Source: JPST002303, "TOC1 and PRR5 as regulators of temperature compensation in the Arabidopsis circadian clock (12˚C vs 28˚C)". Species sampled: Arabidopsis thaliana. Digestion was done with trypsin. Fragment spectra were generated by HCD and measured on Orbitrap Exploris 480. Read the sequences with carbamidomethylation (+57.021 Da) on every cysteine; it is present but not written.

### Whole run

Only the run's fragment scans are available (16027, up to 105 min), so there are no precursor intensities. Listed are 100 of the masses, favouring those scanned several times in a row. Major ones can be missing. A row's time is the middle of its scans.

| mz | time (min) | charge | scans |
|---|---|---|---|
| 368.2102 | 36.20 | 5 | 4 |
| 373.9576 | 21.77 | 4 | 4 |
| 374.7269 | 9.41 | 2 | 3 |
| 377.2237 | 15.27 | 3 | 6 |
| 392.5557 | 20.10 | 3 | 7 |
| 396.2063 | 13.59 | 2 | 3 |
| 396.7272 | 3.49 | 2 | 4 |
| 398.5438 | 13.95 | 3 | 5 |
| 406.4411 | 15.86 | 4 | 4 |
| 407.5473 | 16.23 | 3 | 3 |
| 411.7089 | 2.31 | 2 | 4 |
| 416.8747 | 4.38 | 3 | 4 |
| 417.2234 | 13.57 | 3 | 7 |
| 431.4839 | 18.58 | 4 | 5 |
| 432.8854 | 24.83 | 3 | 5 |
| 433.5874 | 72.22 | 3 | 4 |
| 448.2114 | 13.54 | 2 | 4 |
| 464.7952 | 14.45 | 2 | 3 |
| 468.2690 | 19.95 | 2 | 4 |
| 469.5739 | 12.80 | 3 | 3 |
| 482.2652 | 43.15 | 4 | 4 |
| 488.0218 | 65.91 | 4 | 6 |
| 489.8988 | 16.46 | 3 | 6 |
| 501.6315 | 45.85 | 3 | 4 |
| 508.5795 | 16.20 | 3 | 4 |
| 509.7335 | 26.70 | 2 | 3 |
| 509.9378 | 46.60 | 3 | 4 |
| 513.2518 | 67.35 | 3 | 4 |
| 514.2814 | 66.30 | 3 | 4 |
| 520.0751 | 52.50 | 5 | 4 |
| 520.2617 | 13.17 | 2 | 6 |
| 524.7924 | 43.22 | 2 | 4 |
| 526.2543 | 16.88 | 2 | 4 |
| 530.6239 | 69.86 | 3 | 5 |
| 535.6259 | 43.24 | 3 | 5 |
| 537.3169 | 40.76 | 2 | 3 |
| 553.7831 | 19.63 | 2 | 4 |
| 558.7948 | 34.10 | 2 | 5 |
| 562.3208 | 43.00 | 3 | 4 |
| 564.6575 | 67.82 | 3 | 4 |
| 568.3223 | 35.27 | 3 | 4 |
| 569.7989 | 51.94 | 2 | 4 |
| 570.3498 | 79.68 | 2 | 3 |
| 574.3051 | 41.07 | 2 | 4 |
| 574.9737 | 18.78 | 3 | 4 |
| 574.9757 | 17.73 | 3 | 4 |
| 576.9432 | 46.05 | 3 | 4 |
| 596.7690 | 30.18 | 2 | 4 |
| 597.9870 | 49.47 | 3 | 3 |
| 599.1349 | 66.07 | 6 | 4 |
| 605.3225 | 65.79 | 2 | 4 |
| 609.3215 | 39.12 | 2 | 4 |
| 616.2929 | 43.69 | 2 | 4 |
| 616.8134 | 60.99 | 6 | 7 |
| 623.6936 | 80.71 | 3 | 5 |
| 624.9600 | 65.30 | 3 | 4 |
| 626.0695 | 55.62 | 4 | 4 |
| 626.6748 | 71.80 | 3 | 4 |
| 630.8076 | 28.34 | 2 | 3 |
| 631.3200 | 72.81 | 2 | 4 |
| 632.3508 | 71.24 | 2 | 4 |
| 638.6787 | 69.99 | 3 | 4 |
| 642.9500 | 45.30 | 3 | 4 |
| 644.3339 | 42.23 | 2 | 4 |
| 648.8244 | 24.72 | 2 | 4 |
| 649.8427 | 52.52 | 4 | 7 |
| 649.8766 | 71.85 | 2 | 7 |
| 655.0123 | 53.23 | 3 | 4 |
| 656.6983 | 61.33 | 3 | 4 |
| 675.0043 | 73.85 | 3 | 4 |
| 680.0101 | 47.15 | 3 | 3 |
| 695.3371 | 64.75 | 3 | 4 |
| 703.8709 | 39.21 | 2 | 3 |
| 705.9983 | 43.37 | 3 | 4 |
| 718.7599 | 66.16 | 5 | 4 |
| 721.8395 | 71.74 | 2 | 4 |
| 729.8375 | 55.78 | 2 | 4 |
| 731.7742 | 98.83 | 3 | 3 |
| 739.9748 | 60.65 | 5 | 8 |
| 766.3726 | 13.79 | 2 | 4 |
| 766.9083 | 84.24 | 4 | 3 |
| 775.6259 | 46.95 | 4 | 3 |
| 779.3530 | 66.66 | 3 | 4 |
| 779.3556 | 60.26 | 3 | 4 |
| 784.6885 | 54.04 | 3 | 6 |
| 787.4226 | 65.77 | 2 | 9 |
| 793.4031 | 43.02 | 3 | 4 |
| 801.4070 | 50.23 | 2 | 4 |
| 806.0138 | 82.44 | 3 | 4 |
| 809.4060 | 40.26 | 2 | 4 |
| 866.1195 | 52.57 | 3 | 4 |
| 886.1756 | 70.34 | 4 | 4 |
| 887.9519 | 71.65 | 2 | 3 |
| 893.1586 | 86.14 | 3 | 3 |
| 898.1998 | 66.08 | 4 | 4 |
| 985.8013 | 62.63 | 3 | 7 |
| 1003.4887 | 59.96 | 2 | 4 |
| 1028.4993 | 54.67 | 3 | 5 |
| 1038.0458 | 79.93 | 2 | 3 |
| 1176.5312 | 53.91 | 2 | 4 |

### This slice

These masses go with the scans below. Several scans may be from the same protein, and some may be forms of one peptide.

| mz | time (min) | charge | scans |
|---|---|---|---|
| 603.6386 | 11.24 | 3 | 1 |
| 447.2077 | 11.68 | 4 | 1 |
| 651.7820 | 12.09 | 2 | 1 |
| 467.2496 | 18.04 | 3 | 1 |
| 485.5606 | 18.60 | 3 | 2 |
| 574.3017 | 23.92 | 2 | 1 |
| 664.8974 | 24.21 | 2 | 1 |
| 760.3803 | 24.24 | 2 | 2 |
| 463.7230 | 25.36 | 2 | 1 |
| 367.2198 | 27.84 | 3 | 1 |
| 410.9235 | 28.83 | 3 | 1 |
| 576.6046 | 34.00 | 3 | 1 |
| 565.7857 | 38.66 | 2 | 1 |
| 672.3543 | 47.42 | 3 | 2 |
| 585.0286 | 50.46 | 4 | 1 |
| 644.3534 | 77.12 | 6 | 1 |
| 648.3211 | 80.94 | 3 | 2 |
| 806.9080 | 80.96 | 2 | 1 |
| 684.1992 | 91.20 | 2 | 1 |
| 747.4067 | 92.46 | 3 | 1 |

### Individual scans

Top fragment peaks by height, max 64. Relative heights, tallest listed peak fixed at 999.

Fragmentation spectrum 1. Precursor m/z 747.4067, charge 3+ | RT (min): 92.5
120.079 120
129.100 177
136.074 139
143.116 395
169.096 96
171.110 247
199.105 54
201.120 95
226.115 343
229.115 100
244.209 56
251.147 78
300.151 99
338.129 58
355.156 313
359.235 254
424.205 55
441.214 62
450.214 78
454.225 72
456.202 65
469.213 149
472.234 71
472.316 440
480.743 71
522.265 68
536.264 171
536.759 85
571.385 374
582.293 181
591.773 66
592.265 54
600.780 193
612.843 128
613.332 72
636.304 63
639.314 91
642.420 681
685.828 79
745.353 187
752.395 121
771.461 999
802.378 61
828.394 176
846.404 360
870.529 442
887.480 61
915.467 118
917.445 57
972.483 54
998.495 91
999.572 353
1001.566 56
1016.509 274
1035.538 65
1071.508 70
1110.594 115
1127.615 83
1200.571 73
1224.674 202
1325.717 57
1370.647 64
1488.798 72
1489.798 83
Assignment: VAPAYHLYTPQEVEAVIARL, 0.99
Source protein: Proteasome subunit alpha type-5-A (PAE1, O81149)
Fragment assignments:
  136.074 imm. Y
  143.116 a2
  169.096 AP internal
  171.110 b2
  199.105 TP internal
  201.120 EV-CO internal
  226.115 PQ internal
  229.115 EV internal
  251.147 HL internal
  300.151 VEA internal
  355.156 PQE internal
  359.235 y3
  454.225 PQEV internal
  456.202 TPQE internal
  469.213 PAYH internal
  472.316 y4
  571.385 y5
  582.293 PAYHL internal
  612.843 y11^2
  639.314 b6
  642.420 y6
  685.828 b12^2
  745.353 PAYHLY internal
  752.395 b7
  771.461 y7
  870.529 y8
  915.467 b8
  998.495 b9-H2O
  999.572 y9
  1016.509 b9
  1035.538 y18^2
  1110.594 y10-NH3
  1127.615 y10
  1224.674 y11
  1325.717 y12
  1370.647 b12
  1488.798 y13
  1489.798 y13 isotope

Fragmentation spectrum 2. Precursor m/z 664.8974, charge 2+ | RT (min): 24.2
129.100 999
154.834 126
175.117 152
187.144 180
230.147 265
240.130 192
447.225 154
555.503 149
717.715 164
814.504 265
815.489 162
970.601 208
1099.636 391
Assignment: TKEGVVLAVEKR, 0.90
Source protein: Proteasome subunit alpha type-5-A (PAE1, O81149) (or a close relative)
Fragment assignments:
  175.117 y1
  230.147 b2
  814.504 y7
  970.601 y9
  1099.636 y10

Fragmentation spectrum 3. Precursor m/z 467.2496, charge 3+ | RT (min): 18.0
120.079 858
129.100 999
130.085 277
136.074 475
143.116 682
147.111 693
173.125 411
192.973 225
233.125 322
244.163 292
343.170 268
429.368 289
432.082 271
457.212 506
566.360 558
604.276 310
Assignment: RGENFTEPPKPK, 0.99
Source protein: Plant UBX domain-containing protein 5 (PUX5, Q7Y175)
Fragment assignments:
  120.079 imm. F
  129.100 y1-H2O
  130.085 y1-NH3
  147.111 y1
  244.163 y2
  343.170 b3
  457.212 b4
  566.360 y5
  604.276 b5

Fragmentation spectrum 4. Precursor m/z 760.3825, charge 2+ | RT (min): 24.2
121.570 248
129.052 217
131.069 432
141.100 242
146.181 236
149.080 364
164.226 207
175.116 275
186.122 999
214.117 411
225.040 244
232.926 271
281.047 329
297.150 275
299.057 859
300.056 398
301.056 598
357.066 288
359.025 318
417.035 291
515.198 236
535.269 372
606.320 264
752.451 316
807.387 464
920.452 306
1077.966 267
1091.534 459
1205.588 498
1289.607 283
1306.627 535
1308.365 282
Assignment: NVTNGNLNSASSVSR, 0.90
Source protein: Probable E3 ubiquitin-protein ligase RHG1A (RHG1A, Q9FMM4)
Fragment assignments:
  175.116 y1
  186.122 a2
  214.117 b2
  297.150 b3-H2O
  535.269 y5
  606.320 y6
  807.387 y8
  1091.534 y11
  1205.588 y12
  1289.607 y13-NH3
  1306.627 y13

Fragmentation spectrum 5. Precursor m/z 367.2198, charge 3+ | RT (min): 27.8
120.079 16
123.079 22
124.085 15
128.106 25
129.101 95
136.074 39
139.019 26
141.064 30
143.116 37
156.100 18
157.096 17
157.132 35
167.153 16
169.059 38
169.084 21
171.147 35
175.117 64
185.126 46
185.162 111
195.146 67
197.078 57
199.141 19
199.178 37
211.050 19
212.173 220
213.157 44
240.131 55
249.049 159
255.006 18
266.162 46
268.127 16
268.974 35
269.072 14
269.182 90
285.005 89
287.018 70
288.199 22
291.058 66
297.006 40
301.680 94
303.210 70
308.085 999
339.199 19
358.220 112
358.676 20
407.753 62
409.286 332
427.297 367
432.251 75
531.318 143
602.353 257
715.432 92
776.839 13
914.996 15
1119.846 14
Assignment: EGVVLAVEKR, 0.99
Source protein: Proteasome subunit alpha type-5-A (PAE1, O81149) (or a close relative)
Fragment assignments:
  169.059 b2-H2O
  175.117 y1
  266.162 y4^2
  268.127 b3-H2O
  301.680 y5^2
  303.210 y2
  358.220 y6^2
  407.753 y7^2
  432.251 y3
  531.318 y4
  602.353 y5
  715.432 y6

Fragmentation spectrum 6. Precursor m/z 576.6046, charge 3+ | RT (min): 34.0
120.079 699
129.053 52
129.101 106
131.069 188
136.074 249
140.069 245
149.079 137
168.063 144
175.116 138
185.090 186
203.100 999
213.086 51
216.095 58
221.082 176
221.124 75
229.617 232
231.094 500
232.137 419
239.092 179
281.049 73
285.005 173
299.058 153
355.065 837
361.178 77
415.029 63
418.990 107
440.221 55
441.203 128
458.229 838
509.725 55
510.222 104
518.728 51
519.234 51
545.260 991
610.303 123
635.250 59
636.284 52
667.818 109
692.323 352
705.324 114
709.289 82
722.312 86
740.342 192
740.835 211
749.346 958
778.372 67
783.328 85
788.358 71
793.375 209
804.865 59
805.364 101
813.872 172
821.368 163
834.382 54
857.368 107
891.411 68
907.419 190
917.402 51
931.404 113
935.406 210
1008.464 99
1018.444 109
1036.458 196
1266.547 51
Assignment: TEYDRGVNTFSPEGR, 0.99
Source protein: Proteasome subunit alpha type-5-A (PAE1, O81149) (or a close relative)
Fragment assignments:
  120.079 imm. F
  136.074 imm. Y
  175.116 y1
  185.090 SP internal
  203.100 a2
  213.086 b2-H2O
  216.095 NT internal
  229.617 y4^2
  231.094 b2
  232.137 y2
  361.178 y3
  440.221 y4-H2O
  441.203 y4-NH3
  458.229 y4
  509.725 b9-H2O^2
  510.222 b9-NH3^2
  518.728 b9^2
  519.234 b9^2 isotope
  545.260 y5
  610.303 y11^2
  667.818 y12^2
  692.323 y6
  740.342 y13-H2O^2
  740.835 y13-NH3^2
  749.346 y13^2
  793.375 y7
  804.865 y14-H2O^2
  805.364 y14-NH3^2
  813.872 y14^2
  821.368 b7
  907.419 y8
  917.402 b8-H2O
  935.406 b8
  1008.464 a9
  1018.444 b9-H2O
  1036.458 b9

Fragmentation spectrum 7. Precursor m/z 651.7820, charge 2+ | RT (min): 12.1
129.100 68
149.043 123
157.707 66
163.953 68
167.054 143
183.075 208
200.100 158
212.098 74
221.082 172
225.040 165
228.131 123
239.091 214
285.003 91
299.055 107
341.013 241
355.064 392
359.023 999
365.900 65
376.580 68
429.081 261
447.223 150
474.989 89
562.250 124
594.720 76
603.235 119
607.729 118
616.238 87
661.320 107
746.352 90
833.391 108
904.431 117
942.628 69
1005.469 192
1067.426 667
Assignment: [Gln->pyro-Glu]-QANFEEGPDQGK, 0.60
Source protein: Arabidopsis retrotransposon Orf1 C-terminal domain-containing protein (AXX17_At5g31530, A0A178UBH6), if the peptide is right
Fragment assignments:
  183.075 b2
  447.223 y4

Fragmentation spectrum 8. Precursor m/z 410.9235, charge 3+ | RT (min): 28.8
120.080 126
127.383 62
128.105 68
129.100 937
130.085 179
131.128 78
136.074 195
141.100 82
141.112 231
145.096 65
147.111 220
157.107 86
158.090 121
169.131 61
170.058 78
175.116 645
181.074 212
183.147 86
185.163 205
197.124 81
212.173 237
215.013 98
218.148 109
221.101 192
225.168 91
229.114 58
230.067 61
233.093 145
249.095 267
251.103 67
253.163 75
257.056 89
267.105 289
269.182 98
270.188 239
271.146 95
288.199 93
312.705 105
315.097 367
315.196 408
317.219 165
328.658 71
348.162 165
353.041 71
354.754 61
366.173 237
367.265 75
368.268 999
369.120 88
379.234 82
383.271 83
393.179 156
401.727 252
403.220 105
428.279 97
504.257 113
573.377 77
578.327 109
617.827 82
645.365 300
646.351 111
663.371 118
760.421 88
Assignment: EHVIKPVIPAK, 0.99
Source protein: S-adenosylmethionine synthase 3 (METK3, Q9SJL8)
Fragment assignments:
  129.100 y1-H2O
  130.085 y1-NH3
  147.111 y1
  218.148 y2
  249.095 b2-H2O
  267.105 b2
  312.705 y6^2
  315.196 y3
  348.162 b3-H2O
  366.173 b3
  428.279 y4

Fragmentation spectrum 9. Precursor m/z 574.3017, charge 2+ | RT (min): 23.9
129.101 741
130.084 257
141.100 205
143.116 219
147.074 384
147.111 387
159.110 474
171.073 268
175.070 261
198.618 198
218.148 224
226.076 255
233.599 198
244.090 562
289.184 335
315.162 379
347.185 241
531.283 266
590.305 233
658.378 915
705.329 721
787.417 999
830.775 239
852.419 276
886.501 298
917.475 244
Assignment: SSSVEGQIAAAK, 0.99
Source protein: Protein CELLULOSE SYNTHASE INTERACTIVE 1 (CSI1, F4IIM1)
Fragment assignments:
  129.101 y1-H2O
  130.084 y1-NH3
  147.074 a2
  147.111 y1
  175.070 b2
  218.148 y2
  244.090 b3-H2O
  289.184 y3
  658.378 y7
  787.417 y8
  886.501 y9

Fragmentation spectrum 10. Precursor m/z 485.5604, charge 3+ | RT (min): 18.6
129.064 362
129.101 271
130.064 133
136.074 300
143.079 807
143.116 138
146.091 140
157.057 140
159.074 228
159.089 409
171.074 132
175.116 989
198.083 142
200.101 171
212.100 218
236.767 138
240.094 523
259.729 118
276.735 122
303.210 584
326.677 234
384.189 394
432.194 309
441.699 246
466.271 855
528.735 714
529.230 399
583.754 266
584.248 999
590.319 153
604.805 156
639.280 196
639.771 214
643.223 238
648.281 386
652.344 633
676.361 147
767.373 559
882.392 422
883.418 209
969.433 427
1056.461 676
Assignment: AAQQSSDDWYKR, 0.99
Source protein: Membrane-associated protein VIPP1, chloroplastic (VIPP1, O80796)
Fragment assignments:
  136.074 imm. Y
  143.079 b2
  159.089 imm. W
  175.116 y1
  200.101 AQ internal
  303.210 y2
  326.677 y4^2
  384.189 y5^2
  441.699 y6^2
  466.271 y3
  528.735 y8^2
  583.754 y9-H2O^2
  584.248 y9-NH3^2
  648.281 y10-NH3^2
  652.344 y4
  767.373 y5
  882.392 y6
  969.433 y7
  1056.461 y8

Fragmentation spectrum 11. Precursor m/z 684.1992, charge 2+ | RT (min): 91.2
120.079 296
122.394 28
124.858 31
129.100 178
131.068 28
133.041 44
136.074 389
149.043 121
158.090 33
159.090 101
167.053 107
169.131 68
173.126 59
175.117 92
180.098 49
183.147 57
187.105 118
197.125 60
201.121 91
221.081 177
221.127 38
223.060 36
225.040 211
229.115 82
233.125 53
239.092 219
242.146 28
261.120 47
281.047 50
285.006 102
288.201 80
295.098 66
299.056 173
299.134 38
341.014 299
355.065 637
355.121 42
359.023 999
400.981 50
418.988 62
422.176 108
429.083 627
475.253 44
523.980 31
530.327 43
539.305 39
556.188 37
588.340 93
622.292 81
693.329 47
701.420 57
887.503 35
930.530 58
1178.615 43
Assignment: no reliable match

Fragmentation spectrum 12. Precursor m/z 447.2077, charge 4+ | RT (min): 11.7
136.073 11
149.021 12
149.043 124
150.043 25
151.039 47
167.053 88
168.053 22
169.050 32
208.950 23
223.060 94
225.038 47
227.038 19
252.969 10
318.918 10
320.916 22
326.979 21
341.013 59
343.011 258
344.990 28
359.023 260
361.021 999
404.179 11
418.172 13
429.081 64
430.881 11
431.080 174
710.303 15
Assignment: YRDTTSESSNHYVAR, 0.60
Source protein: Probable 2-oxoacid dependent dioxygenase (GSL-OH, Q9SKK4), if the peptide is right
Fragment assignments:
  136.073 imm. Y
  418.172 b3-NH3

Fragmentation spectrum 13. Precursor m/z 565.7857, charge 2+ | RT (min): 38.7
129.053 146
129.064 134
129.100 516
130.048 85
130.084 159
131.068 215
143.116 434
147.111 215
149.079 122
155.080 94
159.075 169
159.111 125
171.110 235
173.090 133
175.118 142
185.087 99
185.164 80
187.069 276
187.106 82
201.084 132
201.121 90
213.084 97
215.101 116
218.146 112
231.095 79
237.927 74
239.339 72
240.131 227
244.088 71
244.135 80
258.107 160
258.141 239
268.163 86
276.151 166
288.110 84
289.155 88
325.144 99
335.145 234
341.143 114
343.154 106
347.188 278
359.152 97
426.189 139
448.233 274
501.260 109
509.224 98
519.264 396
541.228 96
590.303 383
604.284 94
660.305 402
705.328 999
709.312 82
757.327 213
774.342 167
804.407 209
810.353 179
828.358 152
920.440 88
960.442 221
Assignment: AVSVNPLDCR, 0.99
Source protein: Zinc-binding dehydrogenase, putative (Q8LBA4)
Fragment assignments:
  143.116 a2
  171.110 b2
  175.118 y1
  240.131 b3-H2O
  258.141 b3
  335.145 y2
  660.305 y5
  757.327 y6-NH3
  774.342 y6
  960.442 y8

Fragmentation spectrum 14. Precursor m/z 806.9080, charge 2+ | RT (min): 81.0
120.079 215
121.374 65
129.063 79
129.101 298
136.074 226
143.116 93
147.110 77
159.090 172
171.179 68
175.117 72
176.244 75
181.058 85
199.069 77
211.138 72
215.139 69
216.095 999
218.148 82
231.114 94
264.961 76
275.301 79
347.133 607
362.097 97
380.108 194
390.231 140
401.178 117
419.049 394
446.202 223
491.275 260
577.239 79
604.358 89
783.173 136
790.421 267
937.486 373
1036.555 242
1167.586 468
Assignment: TNMVMVFGEITTAAK, 0.99
Source protein: S-adenosylmethionine synthase 3 (METK3, Q9SJL8)
Fragment assignments:
  120.079 imm. F
  129.101 y1-H2O
  147.110 y1
  199.069 b2-NH3
  216.095 b2
  218.148 y2
  231.114 MV internal
  347.133 b3
  390.231 y4
  446.202 b4
  491.275 y5
  577.239 b5
  604.358 y6
  790.421 y8
  937.486 y9
  1036.555 y10
  1167.586 y11

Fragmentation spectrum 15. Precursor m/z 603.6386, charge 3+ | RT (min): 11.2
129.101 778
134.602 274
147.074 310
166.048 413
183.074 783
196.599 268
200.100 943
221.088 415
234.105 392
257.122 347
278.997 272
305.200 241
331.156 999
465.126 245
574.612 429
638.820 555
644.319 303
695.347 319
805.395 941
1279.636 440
Assignment: AQGYLSSKKEEEKPSQ, 0.90
Source protein: Mitochondrial pyruvate carrier 1 (MPC1, Q949R9)
Fragment assignments:
  147.074 y1
  183.074 b2-NH3
  200.100 b2
  221.088 GY internal
  234.105 y2
  257.122 b3
  331.156 y3
  638.820 y11^2
  695.347 y12^2
  805.395 y14^2

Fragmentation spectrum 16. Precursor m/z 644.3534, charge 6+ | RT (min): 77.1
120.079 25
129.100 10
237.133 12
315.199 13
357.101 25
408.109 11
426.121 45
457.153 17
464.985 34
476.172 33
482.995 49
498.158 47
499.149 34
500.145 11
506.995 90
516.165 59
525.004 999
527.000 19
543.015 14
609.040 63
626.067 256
Assignment: VHTVLISTQHDETVTNDEIAADLKEHVIKPVIPAK, 0.60
Source protein: S-adenosylmethionine synthase 3 (METK3, Q9SJL8), if the peptide is right
Fragment assignments:
  129.100 y1-H2O
  237.133 b2
  315.199 y3

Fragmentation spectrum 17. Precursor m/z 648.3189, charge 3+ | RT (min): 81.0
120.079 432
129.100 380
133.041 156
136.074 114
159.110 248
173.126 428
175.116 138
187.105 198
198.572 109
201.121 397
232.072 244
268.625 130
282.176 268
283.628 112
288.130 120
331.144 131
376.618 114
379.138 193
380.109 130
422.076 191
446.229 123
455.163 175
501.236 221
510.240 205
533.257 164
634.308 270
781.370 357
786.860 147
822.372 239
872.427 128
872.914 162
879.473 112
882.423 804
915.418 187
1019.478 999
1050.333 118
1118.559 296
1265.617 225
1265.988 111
Assignment: ISVACFFVHTFTSPSSR, 0.99
Source protein: Probable 2-oxoacid dependent dioxygenase (GSL-OH, Q9SKK4)
Fragment assignments:
  120.079 imm. F
  133.041 imm. C(cam)
  159.110 SV-CO internal
  173.126 a2
  175.116 y1
  187.105 SV internal
  201.121 b2
  232.072 AC internal
  282.176 b3-H2O
  379.138 ACF internal
  446.229 y4
  501.236 y9-H2O^2
  510.240 y9^2
  533.257 y5
  634.308 y6
  781.370 y7
  786.860 y13^2
  822.372 y14^2
  882.423 y8
  915.418 y16^2
  1019.478 y9
  1118.559 y10
  1265.617 y11

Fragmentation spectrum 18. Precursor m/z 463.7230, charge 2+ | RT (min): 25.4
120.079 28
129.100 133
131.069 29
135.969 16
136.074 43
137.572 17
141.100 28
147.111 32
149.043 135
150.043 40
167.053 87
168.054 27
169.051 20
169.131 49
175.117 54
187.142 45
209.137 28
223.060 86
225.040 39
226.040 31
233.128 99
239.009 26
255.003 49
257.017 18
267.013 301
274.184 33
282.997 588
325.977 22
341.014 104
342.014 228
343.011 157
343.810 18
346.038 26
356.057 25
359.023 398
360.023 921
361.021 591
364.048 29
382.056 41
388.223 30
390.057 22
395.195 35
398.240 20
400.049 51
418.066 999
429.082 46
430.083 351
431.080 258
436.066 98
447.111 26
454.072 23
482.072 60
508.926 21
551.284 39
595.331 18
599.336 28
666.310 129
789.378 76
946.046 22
Assignment: M[Oxidation]LDYNVR, 0.90
Source protein: Farnesyl pyrophosphate synthase 1, mitochondrial (FPS1, Q09152) (or a close relative)
Fragment assignments:
  136.074 imm. Y
  175.117 y1
  233.128 a2
  274.184 y2
  388.223 y3
  551.284 y4
  666.310 y5

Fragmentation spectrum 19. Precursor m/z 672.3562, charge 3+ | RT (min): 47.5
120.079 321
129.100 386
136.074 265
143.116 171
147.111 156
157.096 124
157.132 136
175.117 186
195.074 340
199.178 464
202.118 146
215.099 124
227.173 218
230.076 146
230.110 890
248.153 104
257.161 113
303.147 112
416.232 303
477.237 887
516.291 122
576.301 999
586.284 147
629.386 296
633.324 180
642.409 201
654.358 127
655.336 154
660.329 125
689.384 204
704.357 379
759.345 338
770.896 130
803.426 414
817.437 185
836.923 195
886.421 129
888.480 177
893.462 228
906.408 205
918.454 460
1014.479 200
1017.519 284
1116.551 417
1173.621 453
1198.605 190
Assignment: TQLDQQKGVVDNLVSNTR, 0.99
Source protein: Membrane-associated protein VIPP1, chloroplastic (VIPP1, O80796)
Fragment assignments:
  129.100 GV-CO internal
  157.096 GV internal
  175.117 y1
  202.118 a2
  215.099 VD internal
  230.076 DN internal
  230.110 b2
  477.237 y4
  576.301 y5
  689.384 y6
  770.896 y14-NH3^2
  803.426 y7
  836.923 y15^2
  893.462 y16^2
  918.454 y8
  1017.519 y9
  1173.621 y11

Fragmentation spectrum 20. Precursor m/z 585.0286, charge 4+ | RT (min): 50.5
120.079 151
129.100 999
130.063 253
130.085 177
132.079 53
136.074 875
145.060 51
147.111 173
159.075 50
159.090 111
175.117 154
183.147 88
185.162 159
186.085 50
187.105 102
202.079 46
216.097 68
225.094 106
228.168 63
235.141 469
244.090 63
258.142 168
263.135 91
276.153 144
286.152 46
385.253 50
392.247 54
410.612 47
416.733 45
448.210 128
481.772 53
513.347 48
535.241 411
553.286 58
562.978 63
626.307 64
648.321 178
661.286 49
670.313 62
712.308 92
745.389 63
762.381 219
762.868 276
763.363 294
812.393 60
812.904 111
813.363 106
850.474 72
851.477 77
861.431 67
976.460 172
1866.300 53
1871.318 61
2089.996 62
Assignment: unassigned

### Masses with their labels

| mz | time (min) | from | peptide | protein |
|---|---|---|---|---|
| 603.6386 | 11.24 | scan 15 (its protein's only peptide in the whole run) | AQGYLSSKKEEEKPSQ | MPC1 (rests on one peptide) |
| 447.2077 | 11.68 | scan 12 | YRDTTSESSNHYVAR (uncertain) | GSL-OH, if the peptide is right |
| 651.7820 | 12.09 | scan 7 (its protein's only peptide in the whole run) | [Gln->pyro-Glu]-QANFEEGPDQGK (uncertain) | Arabidopsis retrotransposon Orf1 C-terminal domain-containing protein (A0A178UBH6), if the peptide is right (rests on one peptide) |
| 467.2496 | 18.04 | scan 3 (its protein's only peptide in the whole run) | RGENFTEPPKPK | PUX5 (rests on one peptide) |
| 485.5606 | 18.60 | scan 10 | AAQQSSDDWYKR | VIPP1 |
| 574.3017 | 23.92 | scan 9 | SSSVEGQIAAAK | CSI1 |
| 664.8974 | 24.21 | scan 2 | TKEGVVLAVEKR | PAE1 (or a close relative) |
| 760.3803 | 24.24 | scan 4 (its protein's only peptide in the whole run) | NVTNGNLNSASSVSR | RHG1A (rests on one peptide) |
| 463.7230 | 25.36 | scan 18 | M[Oxidation]LDYNVR | FPS1 (or a close relative) |
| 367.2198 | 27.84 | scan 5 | EGVVLAVEKR | PAE1 (or a close relative) |
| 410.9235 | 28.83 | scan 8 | EHVIKPVIPAK | METK3 |
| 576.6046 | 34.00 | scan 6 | TEYDRGVNTFSPEGR | PAE1 (or a close relative) |
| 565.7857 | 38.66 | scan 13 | AVSVNPLDCR | Zinc-binding dehydrogenase, putative (Q8LBA4) |
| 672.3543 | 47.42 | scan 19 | TQLDQQKGVVDNLVSNTR | VIPP1 |
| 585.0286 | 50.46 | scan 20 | unknown | - |
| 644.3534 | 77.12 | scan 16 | VHTVLISTQHDETVTNDEIAADLKEHVIKPVIPAK (uncertain) | METK3, if the peptide is right |
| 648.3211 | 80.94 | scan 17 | ISVACFFVHTFTSPSSR | GSL-OH |
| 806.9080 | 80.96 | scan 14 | TNMVMVFGEITTAAK | METK3 |
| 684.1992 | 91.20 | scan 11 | unknown | - |
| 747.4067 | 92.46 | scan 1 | VAPAYHLYTPQEVEAVIARL | PAE1 |

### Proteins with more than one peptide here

- Scans 1, 2, 5 and 6: 4 peptides of Proteasome subunit alpha type-5-A (PAE1, O81149). These scans cover residues 6-20, 42-53 and 218-237 of its 237 residues. 3 of the peptides could also come from a close relative.
- Scans 8 and 14: 2 peptides of S-adenosylmethionine synthase 3 (METK3, Q9SJL8). These scans cover residues 48-62 and 212-222 of its 390 residues. Scan 16 may belong here too.
- Scans 10 and 19: 2 peptides of Membrane-associated protein VIPP1, chloroplastic (VIPP1, O80796). These scans cover residues 134-145 and 177-194 of its 330 residues.